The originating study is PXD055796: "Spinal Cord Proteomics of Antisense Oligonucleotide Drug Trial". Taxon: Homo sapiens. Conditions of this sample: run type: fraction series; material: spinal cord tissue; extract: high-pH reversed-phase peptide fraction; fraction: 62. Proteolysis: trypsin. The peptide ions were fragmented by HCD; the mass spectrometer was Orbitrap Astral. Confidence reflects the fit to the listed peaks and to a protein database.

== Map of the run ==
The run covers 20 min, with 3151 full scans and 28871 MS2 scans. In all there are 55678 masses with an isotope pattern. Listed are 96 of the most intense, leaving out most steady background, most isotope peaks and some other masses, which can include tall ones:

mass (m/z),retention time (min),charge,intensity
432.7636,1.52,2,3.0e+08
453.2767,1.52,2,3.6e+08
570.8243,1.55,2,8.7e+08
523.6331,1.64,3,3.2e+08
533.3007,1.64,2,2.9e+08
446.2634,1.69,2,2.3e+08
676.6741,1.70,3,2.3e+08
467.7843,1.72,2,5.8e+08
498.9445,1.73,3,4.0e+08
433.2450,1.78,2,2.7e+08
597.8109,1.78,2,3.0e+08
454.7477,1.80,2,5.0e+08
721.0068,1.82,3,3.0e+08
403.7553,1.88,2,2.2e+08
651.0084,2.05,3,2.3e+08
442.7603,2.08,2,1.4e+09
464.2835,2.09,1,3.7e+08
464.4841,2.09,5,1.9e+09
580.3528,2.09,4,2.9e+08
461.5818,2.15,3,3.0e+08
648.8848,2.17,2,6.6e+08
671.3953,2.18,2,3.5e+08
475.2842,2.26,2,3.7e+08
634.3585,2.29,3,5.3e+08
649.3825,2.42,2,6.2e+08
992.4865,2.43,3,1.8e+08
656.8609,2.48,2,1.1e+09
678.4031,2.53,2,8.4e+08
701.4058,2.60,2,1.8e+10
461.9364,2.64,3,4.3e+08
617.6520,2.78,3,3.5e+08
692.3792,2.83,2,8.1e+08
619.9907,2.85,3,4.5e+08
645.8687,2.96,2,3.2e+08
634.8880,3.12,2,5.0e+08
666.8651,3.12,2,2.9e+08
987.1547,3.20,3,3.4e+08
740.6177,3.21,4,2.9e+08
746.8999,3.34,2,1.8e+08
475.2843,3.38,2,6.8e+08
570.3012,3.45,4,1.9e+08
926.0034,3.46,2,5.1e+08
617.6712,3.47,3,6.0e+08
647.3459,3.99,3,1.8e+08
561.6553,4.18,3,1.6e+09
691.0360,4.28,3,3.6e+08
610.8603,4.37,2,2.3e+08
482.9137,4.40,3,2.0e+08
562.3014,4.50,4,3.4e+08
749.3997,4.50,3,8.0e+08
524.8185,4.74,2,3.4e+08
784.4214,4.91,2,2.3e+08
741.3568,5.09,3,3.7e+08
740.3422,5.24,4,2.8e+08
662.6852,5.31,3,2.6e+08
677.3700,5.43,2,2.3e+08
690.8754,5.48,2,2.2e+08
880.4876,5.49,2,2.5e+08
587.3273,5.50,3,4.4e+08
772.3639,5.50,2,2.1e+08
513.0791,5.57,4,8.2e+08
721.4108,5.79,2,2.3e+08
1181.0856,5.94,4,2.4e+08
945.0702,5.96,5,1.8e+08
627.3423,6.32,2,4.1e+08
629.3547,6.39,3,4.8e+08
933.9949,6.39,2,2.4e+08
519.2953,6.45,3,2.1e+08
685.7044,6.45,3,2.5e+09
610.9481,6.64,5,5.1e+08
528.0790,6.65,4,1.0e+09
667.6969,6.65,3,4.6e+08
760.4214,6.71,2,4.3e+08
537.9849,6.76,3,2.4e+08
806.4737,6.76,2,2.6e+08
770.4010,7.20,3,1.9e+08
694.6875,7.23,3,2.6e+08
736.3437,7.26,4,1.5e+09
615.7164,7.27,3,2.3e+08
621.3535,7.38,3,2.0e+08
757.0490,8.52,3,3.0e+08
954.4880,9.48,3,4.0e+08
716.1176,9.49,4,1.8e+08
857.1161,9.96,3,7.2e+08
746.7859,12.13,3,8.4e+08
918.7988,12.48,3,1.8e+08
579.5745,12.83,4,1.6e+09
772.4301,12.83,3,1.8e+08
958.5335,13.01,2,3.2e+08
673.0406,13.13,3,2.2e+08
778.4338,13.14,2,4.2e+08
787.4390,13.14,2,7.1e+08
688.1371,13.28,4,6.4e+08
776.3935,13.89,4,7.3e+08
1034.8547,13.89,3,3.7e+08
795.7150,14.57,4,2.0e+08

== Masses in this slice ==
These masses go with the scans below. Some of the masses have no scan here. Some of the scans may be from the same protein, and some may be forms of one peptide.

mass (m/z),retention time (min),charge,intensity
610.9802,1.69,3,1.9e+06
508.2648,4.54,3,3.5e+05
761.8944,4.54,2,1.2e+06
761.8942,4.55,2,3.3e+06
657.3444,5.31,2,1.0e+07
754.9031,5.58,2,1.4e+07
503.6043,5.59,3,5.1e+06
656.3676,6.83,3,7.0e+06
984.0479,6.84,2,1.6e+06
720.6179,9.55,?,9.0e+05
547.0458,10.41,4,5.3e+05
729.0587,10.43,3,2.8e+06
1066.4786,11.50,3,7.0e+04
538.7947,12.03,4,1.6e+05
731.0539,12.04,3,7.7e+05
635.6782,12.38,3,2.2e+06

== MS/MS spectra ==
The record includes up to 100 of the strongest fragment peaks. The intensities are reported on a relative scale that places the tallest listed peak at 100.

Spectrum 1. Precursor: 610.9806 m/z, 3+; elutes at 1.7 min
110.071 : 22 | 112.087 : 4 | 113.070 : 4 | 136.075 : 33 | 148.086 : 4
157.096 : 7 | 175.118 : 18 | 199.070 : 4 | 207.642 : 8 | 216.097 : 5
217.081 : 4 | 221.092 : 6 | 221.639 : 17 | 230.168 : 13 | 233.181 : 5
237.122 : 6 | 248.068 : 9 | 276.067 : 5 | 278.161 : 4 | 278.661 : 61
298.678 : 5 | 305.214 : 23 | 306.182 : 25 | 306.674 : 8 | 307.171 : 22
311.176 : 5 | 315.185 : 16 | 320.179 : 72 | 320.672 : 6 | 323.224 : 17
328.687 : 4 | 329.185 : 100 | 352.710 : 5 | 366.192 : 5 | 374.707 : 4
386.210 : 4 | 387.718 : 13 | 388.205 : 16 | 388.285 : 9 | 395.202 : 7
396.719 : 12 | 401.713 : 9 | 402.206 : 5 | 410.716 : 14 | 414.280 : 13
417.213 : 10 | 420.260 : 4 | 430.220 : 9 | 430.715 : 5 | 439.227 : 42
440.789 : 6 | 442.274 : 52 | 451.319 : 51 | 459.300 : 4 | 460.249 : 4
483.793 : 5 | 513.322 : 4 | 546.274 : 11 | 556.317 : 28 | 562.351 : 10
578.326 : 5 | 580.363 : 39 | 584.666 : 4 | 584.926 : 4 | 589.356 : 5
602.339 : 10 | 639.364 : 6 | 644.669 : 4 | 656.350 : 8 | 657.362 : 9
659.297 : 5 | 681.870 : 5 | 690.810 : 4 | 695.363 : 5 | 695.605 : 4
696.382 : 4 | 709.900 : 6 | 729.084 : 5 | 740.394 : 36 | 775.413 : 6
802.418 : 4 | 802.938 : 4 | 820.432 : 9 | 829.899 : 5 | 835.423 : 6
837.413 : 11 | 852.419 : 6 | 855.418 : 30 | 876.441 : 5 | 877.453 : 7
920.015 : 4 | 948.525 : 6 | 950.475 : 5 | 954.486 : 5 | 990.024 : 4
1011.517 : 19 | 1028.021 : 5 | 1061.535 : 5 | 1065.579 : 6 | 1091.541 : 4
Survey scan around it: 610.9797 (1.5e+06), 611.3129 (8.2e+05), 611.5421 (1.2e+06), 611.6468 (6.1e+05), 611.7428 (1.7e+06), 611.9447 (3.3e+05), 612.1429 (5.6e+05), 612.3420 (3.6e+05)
Annotation:
- y1, 451.319
- y2, 580.363
- y3, 740.394
- y4, 855.418
- y5, 954.486
- y6, 1011.517
- b1, 442.274
- b1++, 221.639
- b2, 556.317
- b2++, 278.661
- b3, 657.362
- b3++, 329.185
- b4, 820.432
- b4++, 410.716
- b5, 877.453
- b5++, 439.227
- b7, 1091.541
- b7++, 546.274
- b9++, 690.810
- y2-H2O, 562.351
- y4-H2O, 837.413
- b3-H2O++, 320.179
- b3-NH3++, 320.672
- b4-H2O, 802.418
- b4-H2O++, 401.713
- b4-NH3++, 402.206
- b5-H2O++, 430.220
- b5-NH3++, 430.715
- a1, 414.280
- int. GV, 157.096
- int. NT, 216.097
- int. YG, 221.092
- int. DC[+57.0215]-CO, 248.068
- int. DC[+57.0215], 276.067
- Imm-H, 110.071
- Imm-Y, 136.075
- whole tag, 305.214
Peptide candidates:
* [+304.2071]-HNTYGVDC[+57.0215]EK[+304.2071] (99%)
Source protein: Laminin subunit gamma-1 (LAMC1, P11047)

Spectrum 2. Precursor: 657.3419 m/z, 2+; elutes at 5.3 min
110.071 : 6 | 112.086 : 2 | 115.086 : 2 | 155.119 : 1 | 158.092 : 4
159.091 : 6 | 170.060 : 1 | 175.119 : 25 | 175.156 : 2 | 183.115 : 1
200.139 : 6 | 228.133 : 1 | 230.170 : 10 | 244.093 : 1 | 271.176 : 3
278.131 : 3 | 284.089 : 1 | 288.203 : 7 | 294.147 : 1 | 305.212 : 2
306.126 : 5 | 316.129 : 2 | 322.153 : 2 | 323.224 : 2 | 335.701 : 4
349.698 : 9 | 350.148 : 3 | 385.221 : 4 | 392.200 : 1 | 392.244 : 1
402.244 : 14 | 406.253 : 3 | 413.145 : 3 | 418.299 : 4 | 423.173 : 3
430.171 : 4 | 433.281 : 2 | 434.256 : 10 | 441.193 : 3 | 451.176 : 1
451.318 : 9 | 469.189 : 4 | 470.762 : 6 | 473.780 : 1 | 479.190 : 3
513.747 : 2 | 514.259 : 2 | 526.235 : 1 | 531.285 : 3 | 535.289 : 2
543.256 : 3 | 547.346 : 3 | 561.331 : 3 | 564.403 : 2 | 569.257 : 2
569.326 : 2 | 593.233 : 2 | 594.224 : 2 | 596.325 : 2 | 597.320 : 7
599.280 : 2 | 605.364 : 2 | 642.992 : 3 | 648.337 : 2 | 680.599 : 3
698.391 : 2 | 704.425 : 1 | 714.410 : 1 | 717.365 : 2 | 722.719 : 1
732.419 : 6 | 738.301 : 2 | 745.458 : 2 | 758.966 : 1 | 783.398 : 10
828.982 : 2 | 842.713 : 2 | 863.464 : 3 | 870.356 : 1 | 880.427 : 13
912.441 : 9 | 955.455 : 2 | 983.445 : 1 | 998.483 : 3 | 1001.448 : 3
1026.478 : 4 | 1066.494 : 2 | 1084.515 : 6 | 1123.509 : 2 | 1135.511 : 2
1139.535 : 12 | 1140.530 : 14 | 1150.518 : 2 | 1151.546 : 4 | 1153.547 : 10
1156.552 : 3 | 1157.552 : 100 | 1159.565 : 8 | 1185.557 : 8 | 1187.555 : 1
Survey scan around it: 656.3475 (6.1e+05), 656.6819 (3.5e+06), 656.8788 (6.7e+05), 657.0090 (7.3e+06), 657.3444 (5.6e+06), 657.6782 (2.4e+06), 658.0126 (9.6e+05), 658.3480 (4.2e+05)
Annotation:
- y1, 175.119
- y2, 288.203
- y3, 402.244
- y4, 531.285
- y5, 717.365
- y6, 880.427
- b1, 434.256
- b2, 597.320
- b3, 783.398
- b4, 912.441
- b5, 1026.478
- y1-NH3, 158.092
- y2-NH3, 271.176
- y3-NH3, 385.221
- y4-NH3, 514.259
- a2, 569.326
- a5, 998.483
- precursor-H2O++, 648.337
- int. WEN, 430.171
- int. YWE, 479.190
- int. WENL, 543.256
- int. YWEN, 593.233
- Imm-R-NH3, 112.086
- Imm-W, 159.091
- whole tag, 305.212
Peptide candidates:
* [+304.2071]-EYWENLR (99%)
Source protein: Betaine--homocysteine S-methyltransferase 1 (BHMT, Q93088)

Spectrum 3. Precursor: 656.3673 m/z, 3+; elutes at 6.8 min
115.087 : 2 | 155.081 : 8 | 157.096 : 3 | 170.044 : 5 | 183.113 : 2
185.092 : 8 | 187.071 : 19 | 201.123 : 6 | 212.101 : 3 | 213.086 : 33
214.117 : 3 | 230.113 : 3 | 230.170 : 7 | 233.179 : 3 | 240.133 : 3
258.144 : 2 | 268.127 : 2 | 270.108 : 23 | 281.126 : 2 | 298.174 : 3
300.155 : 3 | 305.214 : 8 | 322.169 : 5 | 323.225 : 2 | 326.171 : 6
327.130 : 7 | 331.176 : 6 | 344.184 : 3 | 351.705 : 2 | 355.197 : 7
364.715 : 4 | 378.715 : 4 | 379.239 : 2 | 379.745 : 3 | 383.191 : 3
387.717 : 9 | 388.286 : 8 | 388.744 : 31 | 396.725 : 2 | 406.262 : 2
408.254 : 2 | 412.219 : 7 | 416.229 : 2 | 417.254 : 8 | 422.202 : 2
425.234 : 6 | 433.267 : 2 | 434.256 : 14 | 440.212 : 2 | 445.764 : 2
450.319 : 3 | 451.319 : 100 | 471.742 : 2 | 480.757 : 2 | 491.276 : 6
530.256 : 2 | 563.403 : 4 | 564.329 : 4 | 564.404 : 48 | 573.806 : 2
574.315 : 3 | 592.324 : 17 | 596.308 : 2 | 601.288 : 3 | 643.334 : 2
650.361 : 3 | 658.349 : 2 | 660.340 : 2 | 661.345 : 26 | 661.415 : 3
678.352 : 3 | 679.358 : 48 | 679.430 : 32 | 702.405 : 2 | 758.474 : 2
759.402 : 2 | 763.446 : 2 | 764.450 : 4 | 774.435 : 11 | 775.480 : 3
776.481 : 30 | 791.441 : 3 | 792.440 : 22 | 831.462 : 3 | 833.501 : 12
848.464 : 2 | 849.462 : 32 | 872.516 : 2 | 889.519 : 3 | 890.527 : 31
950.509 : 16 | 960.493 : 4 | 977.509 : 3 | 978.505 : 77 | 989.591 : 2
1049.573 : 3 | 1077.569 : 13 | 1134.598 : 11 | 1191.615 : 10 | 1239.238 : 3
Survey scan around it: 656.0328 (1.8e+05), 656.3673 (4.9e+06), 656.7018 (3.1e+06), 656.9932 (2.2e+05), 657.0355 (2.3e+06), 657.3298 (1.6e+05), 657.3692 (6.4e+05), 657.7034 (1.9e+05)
Annotation:
- y1, 451.319
- y2, 564.404
- y3, 679.430
- y4, 776.481
- y4++, 388.744
- y5, 833.501
- y5++, 417.254
- y6, 890.527
- y6++, 445.764
- y7, 989.591
- b1, 434.256
- b2, 491.276
- b3, 592.324
- b4, 679.358
- b5, 792.440
- b6, 849.462
- b7, 978.505
- b8, 1077.569
- b9, 1134.598
- b10, 1191.615
- y3-H2O, 661.415
- y4-H2O, 758.474
- y5-H2O++, 408.254
- y6-H2O, 872.516
- b3-H2O, 574.315
- b4-H2O, 661.345
- b5-H2O, 774.435
- b7-H2O, 960.493
- a1, 406.262
- a3, 564.329
- a5, 764.450
- a7, 950.509
- a8, 1049.573
- precursor-H2O+++, 650.361
- int. GP, 155.081
- int. VG, 157.096
- int. SL-H2O, 183.113
- int. PD-CO, 185.092
- int. GE, 187.071
- int. SL, 201.123
- int. GGP, 212.101
- int. PD, 213.086
- int. VGG, 214.117
- int. SLG-H2O, 240.133
- int. SLG, 258.144
- int. GPD, 270.108
- int. LGE, 300.155
- int. PDL, 326.171
- int. GGPD, 327.130
- int. GPDL, 383.191
- whole tag, 305.214
Peptide candidates:
* [+304.2071]-EGTSLGEVGGPDLK[+304.2071] (99%)
Source protein: Nidogen-2 (NID2, Q14112)

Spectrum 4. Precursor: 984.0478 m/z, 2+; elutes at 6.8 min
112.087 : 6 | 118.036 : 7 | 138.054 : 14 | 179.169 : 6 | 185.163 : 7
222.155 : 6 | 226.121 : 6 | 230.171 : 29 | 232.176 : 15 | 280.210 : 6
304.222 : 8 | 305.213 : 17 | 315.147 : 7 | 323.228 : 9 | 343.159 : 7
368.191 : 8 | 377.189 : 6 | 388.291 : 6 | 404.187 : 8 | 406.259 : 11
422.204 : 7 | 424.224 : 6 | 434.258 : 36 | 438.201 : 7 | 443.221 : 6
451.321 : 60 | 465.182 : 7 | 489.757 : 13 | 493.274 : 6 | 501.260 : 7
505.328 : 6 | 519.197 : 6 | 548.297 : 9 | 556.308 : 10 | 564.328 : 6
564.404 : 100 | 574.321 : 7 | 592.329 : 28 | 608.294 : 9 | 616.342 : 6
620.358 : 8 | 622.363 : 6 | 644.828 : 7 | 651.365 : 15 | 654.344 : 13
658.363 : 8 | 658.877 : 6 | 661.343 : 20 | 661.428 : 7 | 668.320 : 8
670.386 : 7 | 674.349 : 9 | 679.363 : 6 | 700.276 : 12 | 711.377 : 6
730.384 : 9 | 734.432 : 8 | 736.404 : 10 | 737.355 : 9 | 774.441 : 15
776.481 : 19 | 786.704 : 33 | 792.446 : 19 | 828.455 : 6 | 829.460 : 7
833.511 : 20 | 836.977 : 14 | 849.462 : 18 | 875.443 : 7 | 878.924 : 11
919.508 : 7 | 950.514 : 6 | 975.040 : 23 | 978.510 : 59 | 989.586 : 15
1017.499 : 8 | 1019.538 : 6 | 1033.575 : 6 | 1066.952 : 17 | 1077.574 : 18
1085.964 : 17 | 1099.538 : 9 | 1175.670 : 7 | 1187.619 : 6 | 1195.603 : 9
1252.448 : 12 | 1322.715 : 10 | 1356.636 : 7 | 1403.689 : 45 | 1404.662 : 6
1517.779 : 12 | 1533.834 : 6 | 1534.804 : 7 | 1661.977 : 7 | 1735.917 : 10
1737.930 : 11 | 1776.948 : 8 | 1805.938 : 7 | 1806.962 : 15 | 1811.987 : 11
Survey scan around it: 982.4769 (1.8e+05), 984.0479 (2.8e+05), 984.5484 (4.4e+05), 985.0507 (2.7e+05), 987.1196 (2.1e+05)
The same neutral mass as scan 3, at another charge and at about the same time. The peaks in common include that scan's b6, b7, b8, y1, y2, y4, y5 and y7.
Annotation:
- y1, 451.321
- y2, 564.404
- y4, 776.481
- y5, 833.511
- y7, 989.586
- y9, 1175.670
- y13, 1533.834
- b1, 434.258
- b3, 592.329
- b4, 679.363
- b5, 792.446
- b6, 849.462
- b7, 978.510
- b8, 1077.574
- b12, 1403.689
- y3-H2O, 661.428
- b3-H2O, 574.321
- b4-H2O, 661.343
- b5-H2O, 774.441
- a1, 406.259
- a3, 564.328
- a4, 651.365
- a7, 950.514
- precursor-H2O++, 975.040
- int. GEVG, 343.159
- whole tag, 305.213
Peptide candidates:
* [+304.2071]-EGTSLGEVGGPDLK[+304.2071] (99%)
Source protein: Nidogen-2 (NID2, Q14112)

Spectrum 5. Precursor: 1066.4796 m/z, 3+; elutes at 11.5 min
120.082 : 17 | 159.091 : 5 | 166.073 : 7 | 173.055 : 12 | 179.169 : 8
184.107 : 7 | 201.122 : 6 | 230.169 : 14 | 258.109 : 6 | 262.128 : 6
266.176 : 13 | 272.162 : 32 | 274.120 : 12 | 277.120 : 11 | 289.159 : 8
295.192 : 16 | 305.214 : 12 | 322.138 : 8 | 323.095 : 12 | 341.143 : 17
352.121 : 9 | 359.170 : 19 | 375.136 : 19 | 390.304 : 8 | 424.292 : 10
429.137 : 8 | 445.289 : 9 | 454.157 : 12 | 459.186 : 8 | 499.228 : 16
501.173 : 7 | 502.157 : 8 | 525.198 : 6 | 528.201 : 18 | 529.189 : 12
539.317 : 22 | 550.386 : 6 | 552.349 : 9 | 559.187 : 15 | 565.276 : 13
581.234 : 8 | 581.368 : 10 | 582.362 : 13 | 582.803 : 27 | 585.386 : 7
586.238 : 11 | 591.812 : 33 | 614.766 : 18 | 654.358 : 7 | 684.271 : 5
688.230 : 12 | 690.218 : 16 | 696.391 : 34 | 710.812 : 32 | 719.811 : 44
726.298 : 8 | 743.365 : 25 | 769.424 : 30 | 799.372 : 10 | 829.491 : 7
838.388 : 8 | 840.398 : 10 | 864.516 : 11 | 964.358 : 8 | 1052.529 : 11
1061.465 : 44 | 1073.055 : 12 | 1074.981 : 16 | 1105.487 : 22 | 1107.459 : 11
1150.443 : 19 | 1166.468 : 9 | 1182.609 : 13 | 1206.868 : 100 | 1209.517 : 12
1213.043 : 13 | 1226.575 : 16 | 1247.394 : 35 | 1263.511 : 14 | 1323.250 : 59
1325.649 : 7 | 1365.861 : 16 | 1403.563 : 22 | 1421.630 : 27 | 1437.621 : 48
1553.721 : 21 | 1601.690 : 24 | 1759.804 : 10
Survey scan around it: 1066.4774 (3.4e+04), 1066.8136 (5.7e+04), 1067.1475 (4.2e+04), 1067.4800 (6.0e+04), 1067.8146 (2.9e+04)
Annotation:
- y2, 289.159
- y4, 565.276
- y6, 838.388
- y11, 1437.621
- b2, 581.368
- b3, 696.391
- b6, 1052.529
- b9, 1325.649
- y9-NH3, 1209.517
- y11-NH3++, 710.812
- a1, 390.304
- Imm-F, 120.082
- whole tag, 305.214
Peptide candidates:
* [+304.2071]-IYDPVC[+57.0215]GTDGNTYPNEC[+57.0215]VLC[+57.0215]FENR (90%)
Source protein: Serine protease inhibitor Kazal-type 1 (SPINK1, P00995)

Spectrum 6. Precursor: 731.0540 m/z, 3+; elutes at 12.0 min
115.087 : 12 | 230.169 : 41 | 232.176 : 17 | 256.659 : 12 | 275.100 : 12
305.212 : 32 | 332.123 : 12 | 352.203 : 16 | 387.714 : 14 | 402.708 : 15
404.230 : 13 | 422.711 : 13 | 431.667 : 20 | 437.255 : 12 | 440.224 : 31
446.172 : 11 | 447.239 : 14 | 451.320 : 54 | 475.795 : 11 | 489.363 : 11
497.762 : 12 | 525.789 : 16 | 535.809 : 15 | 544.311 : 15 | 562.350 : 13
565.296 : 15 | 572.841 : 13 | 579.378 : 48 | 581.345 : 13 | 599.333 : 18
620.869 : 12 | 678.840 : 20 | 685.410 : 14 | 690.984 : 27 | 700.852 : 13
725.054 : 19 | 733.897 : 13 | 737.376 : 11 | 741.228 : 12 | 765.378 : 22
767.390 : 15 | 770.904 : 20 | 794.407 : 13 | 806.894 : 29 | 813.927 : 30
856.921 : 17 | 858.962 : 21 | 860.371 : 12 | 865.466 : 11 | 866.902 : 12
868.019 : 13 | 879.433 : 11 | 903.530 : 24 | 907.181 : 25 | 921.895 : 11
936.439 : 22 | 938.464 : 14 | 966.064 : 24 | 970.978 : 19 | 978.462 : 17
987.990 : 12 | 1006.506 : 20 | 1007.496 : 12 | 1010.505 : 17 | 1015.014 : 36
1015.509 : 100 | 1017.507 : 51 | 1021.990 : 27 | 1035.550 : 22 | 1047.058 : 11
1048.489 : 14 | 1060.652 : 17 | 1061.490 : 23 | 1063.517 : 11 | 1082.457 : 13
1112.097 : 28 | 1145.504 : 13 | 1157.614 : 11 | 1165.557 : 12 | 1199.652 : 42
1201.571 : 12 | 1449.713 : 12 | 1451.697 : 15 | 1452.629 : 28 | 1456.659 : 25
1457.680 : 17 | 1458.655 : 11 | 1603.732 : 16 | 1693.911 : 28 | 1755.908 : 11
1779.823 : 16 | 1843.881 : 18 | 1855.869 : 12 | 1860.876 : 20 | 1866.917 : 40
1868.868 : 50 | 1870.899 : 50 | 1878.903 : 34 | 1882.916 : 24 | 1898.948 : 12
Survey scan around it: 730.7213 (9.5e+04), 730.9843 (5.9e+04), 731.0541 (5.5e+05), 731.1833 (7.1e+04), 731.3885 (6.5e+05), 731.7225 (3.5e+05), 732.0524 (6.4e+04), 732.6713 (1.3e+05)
Annotation:
- y1, 451.320
- y2, 579.378
- y6++, 535.809
- y7, 1199.652
- y11++, 813.927
- y12, 1755.908
- b2, 565.296
- b4, 765.378
- b5, 879.433
- y2-NH3, 562.350
- precursor-H2O+++, 725.054
- whole tag, 305.212
Peptide candidates:
* [+304.2071]-MEAENLEQLIDQK[+304.2071], carrying a sodium ion in place of a proton (+21.982 Da) at an undetermined site (40%)
* anything else (60%)
Source protein: Laminin subunit gamma-1 (LAMC1, P11047), if the peptide is right

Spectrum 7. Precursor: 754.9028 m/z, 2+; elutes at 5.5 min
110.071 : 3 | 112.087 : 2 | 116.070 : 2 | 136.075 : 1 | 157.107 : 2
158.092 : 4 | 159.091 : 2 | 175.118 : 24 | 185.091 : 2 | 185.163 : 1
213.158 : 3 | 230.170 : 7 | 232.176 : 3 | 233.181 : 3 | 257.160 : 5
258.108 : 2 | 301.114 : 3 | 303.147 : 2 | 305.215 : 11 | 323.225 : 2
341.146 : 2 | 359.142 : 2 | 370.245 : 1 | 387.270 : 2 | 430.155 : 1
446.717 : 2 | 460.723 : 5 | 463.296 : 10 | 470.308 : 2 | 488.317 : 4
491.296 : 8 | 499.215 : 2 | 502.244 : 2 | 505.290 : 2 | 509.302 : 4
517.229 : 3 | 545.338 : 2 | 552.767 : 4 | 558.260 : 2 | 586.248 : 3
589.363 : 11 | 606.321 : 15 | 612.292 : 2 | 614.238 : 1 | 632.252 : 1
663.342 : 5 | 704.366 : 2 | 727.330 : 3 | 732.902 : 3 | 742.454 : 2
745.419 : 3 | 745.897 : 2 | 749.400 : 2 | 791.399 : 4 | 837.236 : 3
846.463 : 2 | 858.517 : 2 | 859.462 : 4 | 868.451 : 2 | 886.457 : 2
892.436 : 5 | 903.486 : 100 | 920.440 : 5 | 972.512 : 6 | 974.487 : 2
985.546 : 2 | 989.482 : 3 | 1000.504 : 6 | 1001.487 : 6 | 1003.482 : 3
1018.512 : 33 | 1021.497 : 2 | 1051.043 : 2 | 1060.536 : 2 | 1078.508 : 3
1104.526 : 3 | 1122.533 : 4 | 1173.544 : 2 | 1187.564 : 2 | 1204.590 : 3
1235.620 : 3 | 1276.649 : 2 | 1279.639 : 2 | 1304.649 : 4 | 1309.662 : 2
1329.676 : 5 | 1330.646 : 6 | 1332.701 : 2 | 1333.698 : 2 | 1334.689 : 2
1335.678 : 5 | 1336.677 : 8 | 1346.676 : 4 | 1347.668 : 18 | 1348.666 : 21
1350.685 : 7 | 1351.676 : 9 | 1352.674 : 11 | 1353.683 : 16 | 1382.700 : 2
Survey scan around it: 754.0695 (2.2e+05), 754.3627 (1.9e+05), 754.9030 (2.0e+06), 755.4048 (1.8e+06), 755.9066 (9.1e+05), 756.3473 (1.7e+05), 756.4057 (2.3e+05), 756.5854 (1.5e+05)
Annotation:
- y1, 175.118
- y3, 387.270
- y4, 488.317
- y5, 589.363
- y7, 846.463
- y8, 903.486
- y9, 1018.512
- b1, 491.296
- b2, 606.321
- b3, 663.342
- b4, 791.399
- b5, 920.440
- b6, 1021.497
- b7, 1122.533
- b8, 1235.620
- b9, 1334.689
- y1-H2O, 157.107
- y1-NH3, 158.092
- y2-NH3, 257.160
- y3-NH3, 370.245
- y4-H2O, 470.308
- y8-NH3, 886.457
- y9-H2O, 1000.504
- y9-NH3, 1001.487
- b6-H2O, 1003.482
- b7-H2O, 1104.526
- a1, 463.296
- precursor-H2O++, 745.897
- int. LV-CO, 185.163
- int. LV, 213.158
- int. QE, 258.108
- int. DGQ, 301.114
- int. DGQE, 430.155
- Imm-R-NH3, 112.087
- Imm-W, 159.091
- whole tag, 305.215
Peptide candidates:
* [+304.2071]-WDGQETTLVR (99%)
Source protein: Fatty acid-binding protein, heart (FABP3, P05413)

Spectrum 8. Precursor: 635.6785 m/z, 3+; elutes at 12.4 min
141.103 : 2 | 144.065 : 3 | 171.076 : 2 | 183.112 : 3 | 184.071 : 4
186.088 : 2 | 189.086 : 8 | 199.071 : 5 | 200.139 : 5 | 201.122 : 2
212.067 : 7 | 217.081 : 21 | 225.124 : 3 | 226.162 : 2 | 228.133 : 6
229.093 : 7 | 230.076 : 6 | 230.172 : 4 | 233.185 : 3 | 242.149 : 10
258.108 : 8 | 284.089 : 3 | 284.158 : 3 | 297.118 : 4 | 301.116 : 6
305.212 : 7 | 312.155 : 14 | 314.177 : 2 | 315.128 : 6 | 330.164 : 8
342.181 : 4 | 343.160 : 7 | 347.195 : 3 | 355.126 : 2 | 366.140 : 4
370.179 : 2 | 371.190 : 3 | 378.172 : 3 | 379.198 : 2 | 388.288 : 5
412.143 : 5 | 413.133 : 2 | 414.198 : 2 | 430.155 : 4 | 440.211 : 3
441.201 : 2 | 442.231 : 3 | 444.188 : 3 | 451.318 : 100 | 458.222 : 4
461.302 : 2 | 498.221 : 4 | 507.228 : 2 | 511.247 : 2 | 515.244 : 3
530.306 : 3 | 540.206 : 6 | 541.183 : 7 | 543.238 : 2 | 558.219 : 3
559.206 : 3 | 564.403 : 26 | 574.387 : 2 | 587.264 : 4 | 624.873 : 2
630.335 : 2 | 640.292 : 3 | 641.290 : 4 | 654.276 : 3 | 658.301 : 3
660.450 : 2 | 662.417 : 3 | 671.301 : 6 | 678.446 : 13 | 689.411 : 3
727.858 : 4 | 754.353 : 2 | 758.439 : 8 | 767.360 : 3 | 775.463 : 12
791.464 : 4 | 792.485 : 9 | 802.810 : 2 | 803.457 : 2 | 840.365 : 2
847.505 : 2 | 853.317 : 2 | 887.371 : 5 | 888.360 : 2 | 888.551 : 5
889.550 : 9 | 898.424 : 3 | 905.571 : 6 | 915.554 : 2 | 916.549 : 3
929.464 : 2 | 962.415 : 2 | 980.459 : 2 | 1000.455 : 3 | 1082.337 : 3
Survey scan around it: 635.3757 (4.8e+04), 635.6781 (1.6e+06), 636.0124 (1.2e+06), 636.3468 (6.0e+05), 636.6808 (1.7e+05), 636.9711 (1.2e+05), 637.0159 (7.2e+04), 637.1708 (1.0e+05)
Annotation:
- y1, 451.318
- y1++, 226.162
- y2, 564.403
- y3, 678.446
- y4, 792.485
- y5, 905.571
- b2, 217.081
- b3, 330.164
- b4, 458.222
- b5, 587.264
- b6, 658.301
- b8, 887.371
- b9, 1000.455
- y4-NH3, 775.463
- y5-NH3, 888.551
- b2-H2O, 199.071
- b3-H2O, 312.155
- b4-H2O, 440.211
- b4-NH3, 441.201
- b6-H2O, 640.292
- a2, 189.086
- int. AN, 186.088
- int. LN-CO, 200.139
- int. LN, 228.133
- int. NN, 229.093
- int. ND, 230.076
- int. LQ, 242.149
- int. QE, 258.108
- int. EAN-H2O, 297.118
- int. AND, 301.116
- int. EAN, 315.128
- int. NDI, 343.160
- int. LQE, 371.190
- int. ANDI, 414.198
- int. EAND, 430.155
- whole tag, 305.212
Peptide candidates:
* DTLQEANDILNNLK[+304.2071] (99%)
Source protein: Laminin subunit gamma-1 (LAMC1, P11047)

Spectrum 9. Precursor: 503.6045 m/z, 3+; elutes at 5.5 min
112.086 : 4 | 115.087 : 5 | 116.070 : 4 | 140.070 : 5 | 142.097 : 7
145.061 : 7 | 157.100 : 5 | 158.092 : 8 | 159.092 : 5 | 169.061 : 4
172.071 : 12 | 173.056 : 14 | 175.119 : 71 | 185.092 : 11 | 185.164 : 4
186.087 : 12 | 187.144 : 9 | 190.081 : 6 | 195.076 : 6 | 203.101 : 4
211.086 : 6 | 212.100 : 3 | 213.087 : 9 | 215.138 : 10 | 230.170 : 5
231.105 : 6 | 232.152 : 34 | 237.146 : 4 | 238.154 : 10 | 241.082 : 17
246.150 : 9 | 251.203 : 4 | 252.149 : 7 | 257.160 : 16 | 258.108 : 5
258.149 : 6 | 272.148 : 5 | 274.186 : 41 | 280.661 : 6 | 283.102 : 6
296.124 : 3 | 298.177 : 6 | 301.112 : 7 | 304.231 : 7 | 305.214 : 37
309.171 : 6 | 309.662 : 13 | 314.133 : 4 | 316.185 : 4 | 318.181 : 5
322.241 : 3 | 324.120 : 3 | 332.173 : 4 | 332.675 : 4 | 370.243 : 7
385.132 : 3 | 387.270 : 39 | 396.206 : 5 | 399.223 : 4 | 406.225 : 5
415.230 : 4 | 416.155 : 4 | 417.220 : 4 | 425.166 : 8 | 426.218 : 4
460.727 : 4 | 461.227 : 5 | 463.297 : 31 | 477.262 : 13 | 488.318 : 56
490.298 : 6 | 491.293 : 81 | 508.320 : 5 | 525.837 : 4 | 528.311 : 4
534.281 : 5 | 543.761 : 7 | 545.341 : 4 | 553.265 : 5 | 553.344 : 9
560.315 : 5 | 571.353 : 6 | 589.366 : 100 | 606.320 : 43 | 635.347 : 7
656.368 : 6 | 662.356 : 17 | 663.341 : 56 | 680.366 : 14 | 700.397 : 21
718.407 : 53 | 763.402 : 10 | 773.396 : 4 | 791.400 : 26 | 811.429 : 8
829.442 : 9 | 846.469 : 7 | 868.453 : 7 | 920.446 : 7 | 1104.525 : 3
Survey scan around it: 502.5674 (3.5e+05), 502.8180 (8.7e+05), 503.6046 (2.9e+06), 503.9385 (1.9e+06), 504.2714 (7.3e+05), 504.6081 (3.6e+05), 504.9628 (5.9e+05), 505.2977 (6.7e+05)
Same neutral mass as scan 7, at another charge and at about the same time. Shared peaks include that scan's b3, b4, b5, y1, y3, y4, y5 and y7.
Annotation:
- y1, 175.119
- y2, 274.186
- y3, 387.270
- y4, 488.318
- y5, 589.366
- y6, 718.407
- y7, 846.469
- b1, 491.293
- b2, 606.320
- b3, 663.341
- b4, 791.400
- b5, 920.446
- y1-NH3, 158.092
- y2-NH3, 257.160
- y3-NH3, 370.243
- y5-H2O, 571.353
- y6-H2O, 700.397
- y7-NH3, 829.442
- b4-H2O, 773.396
- b7-H2O, 1104.525
- a1, 463.297
- a3, 635.347
- a4, 763.402
- int. DG-CO, 145.061
- int. DG, 173.056
- int. TT-H2O, 185.092
- int. GQ, 186.087
- int. TL-CO, 187.144
- int. TT, 203.101
- int. TL, 215.138
- int. QE, 258.108
- int. TTL-H2O, 298.177
- int. DGQ, 301.112
- int. TTL, 316.185
- Imm-R-NH3, 112.086
- Imm-W, 159.092
- whole tag, 305.214
Peptide candidates:
* [+304.2071]-WDGQETTLVR (99%)
Source protein: Fatty acid-binding protein, heart (FABP3, P05413)

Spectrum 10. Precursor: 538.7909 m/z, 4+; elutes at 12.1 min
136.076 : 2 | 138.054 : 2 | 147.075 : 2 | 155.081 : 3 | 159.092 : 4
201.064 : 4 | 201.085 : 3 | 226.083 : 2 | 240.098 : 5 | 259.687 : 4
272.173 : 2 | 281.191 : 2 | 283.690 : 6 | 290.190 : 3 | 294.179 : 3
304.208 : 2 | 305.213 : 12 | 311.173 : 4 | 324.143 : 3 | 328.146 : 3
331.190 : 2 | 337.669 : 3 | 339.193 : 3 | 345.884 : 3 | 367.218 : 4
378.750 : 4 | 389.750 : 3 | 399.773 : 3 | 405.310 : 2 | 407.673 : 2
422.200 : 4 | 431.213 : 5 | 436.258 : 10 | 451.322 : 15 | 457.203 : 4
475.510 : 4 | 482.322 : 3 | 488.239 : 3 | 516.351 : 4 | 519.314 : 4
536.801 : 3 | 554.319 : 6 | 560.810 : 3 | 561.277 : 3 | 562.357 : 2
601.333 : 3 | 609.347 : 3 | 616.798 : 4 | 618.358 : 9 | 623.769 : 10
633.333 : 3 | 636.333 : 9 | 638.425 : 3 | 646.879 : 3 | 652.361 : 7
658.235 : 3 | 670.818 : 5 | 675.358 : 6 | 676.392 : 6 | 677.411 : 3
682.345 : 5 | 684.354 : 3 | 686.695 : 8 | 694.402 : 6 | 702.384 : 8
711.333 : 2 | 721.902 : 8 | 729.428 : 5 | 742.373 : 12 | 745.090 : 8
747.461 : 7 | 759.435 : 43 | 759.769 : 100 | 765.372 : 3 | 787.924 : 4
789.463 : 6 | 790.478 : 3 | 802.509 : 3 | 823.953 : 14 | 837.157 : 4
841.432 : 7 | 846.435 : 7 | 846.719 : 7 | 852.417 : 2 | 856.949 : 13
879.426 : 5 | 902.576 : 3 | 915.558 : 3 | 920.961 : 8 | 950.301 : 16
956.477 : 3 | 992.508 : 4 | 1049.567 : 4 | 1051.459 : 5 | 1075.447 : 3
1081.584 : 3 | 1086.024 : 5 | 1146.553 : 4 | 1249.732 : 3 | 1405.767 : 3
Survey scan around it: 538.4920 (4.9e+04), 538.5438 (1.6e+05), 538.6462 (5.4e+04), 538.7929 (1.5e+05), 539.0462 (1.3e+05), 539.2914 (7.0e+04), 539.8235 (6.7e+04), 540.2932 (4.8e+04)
Annotation:
- y1, 451.322
- y2++, 290.190
- y3, 694.402
- b1, 436.258
- b3, 636.333
- b4, 765.372
- b5, 879.426
- b6, 992.508
- y2-NH3, 562.357
- y3-H2O, 676.392
- y3-NH3++, 339.193
- y4-NH3, 790.478
- y5-H2O, 902.576
- whole tag, 305.213
Peptide candidates:
* [+304.2071]-MEAENLEQ[-17.0265]LIDQK[+304.2071] (40%)
* anything else (60%)
Source protein: Laminin subunit gamma-1 (LAMC1, P11047), if the peptide is right

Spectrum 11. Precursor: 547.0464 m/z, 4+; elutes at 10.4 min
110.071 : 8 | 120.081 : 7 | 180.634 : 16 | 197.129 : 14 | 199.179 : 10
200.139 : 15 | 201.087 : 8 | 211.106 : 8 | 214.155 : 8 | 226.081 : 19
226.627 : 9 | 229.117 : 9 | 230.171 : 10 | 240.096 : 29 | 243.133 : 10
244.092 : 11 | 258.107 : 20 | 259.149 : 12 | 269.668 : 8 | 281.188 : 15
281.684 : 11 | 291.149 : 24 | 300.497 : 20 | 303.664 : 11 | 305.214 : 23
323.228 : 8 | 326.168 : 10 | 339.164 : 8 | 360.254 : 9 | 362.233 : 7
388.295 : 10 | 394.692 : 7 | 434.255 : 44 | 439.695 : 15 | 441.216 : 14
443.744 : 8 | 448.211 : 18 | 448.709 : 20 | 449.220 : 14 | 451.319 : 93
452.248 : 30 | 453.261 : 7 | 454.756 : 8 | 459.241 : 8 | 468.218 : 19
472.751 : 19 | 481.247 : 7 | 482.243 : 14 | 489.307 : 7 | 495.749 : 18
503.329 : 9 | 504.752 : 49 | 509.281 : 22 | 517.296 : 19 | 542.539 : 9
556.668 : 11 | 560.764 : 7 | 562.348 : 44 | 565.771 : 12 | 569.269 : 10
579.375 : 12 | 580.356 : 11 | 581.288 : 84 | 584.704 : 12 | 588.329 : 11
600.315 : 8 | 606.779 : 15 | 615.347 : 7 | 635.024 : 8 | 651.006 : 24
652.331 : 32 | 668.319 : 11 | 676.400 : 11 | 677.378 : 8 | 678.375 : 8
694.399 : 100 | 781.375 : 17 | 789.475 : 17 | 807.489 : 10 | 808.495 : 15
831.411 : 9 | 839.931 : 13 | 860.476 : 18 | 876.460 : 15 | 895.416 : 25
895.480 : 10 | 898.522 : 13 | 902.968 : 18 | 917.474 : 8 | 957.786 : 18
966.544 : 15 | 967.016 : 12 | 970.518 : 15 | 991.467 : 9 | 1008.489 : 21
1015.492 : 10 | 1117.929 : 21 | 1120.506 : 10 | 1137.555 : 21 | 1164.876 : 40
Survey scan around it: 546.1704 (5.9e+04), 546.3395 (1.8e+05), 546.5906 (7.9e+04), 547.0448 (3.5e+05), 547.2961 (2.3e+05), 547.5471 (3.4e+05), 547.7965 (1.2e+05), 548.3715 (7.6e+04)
Annotation:
- y1, 451.319
- y2, 579.375
- y3, 694.399
- y4, 807.489
- b1, 452.248
- b2, 581.288
- b3, 652.331
- b4, 781.375
- b5, 895.416
- b6, 1008.489
- b7, 1137.555
- y2-NH3, 562.348
- y2-NH3++, 281.684
- y3-H2O, 676.400
- y3-NH3, 677.378
- y4-H2O, 789.475
- b2-CH4SO, 517.296
- b3-CH4SO, 588.329
- b5-CH4SO, 831.411
- b6-NH3, 991.467
- b7-NH3, 1120.506
- precursor-H2O++++, 542.539
- whole tag, 305.214
Peptide candidates:
* [+304.2071]-M[+15.9949]EAENLEQLIDQK[+304.2071] (99%)
Source protein: Laminin subunit gamma-1 (LAMC1, P11047)

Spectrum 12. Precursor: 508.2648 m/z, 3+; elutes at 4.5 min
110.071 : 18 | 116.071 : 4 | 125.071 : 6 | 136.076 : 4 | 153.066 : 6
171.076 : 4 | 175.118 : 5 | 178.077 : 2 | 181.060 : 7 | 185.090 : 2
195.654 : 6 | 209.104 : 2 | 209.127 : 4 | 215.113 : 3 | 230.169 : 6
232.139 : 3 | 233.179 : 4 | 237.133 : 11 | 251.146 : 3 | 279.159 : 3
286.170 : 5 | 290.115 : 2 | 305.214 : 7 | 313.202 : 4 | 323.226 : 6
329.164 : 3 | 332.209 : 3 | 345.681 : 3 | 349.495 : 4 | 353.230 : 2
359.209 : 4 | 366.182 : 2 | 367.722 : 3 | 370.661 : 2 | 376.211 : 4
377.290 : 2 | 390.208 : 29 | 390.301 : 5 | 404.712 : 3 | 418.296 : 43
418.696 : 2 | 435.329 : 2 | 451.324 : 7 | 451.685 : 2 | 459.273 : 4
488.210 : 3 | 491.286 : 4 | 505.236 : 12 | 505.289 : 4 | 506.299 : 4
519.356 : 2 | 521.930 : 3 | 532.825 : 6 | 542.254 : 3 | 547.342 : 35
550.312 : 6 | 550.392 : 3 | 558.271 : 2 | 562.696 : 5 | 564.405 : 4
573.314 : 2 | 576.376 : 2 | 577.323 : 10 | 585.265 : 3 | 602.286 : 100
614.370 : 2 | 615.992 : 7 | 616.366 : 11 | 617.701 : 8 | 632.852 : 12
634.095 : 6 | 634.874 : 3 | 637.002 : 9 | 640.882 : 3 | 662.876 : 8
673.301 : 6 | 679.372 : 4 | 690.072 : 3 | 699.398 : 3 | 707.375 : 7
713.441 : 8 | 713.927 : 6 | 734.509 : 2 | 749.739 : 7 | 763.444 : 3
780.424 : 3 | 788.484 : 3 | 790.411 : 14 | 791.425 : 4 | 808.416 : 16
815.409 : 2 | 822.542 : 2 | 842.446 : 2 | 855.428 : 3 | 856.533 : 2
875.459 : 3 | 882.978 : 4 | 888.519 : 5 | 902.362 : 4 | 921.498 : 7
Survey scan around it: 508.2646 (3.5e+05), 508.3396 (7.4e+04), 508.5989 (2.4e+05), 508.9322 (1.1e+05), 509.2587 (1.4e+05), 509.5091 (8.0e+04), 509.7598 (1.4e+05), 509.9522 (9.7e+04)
Annotation:
- y1, 175.118
- y2, 232.139
- y4, 390.208
- y5, 505.236
- y6, 602.286
- b1, 418.296
- b2, 547.342
- b3, 707.375
- b4, 808.416
- b5, 921.498
- y2-NH3, 215.113
- y5-NH3, 488.210
- y6-NH3, 585.265
- b4-H2O, 790.411
- a1, 390.301
- a3, 679.372
- a4, 780.424
- whole tag, 305.214
Peptide candidates:
* [+304.2071]-LEC[+57.0215]TLPDGTGR (99%)
Source protein: Nidogen-2 (NID2, Q14112)

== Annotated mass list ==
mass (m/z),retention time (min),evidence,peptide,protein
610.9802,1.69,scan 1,[+304.2071]-HNTYGVDC[+57.0215]EK[+304.2071],LAMC1
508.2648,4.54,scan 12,[+304.2071]-LEC[+57.0215]TLPDGTGR,NID2
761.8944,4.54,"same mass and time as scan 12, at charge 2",[+304.2071]-LEC[+57.0215]TLPDGTGR,NID2
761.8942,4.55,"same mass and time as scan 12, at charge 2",[+304.2071]-LEC[+57.0215]TLPDGTGR,NID2
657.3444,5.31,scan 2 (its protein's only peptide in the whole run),[+304.2071]-EYWENLR,BHMT (rests on one peptide)
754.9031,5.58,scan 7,[+304.2071]-WDGQETTLVR,FABP3
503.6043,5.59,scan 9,[+304.2071]-WDGQETTLVR,FABP3
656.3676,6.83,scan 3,[+304.2071]-EGTSLGEVGGPDLK[+304.2071],NID2
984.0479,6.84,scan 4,[+304.2071]-EGTSLGEVGGPDLK[+304.2071],NID2
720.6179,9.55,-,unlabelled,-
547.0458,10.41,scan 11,[+304.2071]-M[+15.9949]EAENLEQLIDQK[+304.2071],LAMC1
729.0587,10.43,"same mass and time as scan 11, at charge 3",[+304.2071]-M[+15.9949]EAENLEQLIDQK[+304.2071],LAMC1
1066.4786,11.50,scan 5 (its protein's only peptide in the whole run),[+304.2071]-IYDPVC[+57.0215]GTDGNTYPNEC[+57.0215]VLC[+57.0215]FENR,SPINK1 (rests on one peptide)
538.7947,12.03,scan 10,[+304.2071]-MEAENLEQ[-17.0265]LIDQK[+304.2071] (only a guess),"LAMC1, if the peptide is right"
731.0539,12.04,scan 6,[+304.2071]-MEAENLEQLIDQK[+304.2071] with a sodium ion in place of a proton (+21.982 Da) (unlocalised) (only a guess),"LAMC1, if the peptide is right"
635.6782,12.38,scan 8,DTLQEANDILNNLK[+304.2071],LAMC1

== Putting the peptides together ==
- Scans 1, 8 and 11: 3 peptides of Laminin subunit gamma-1 (LAMC1, P11047). These scans cover residues 309-318, 1291-1303 and 1358-1371 of its 1609 residues. Scans 6 and 10 may belong here too.
- Scans 3, 4 and 12: 2 peptides of Nidogen-2 (NID2, Q14112). These scans cover residues 367-380 and 1298-1308 of its 1375 residues.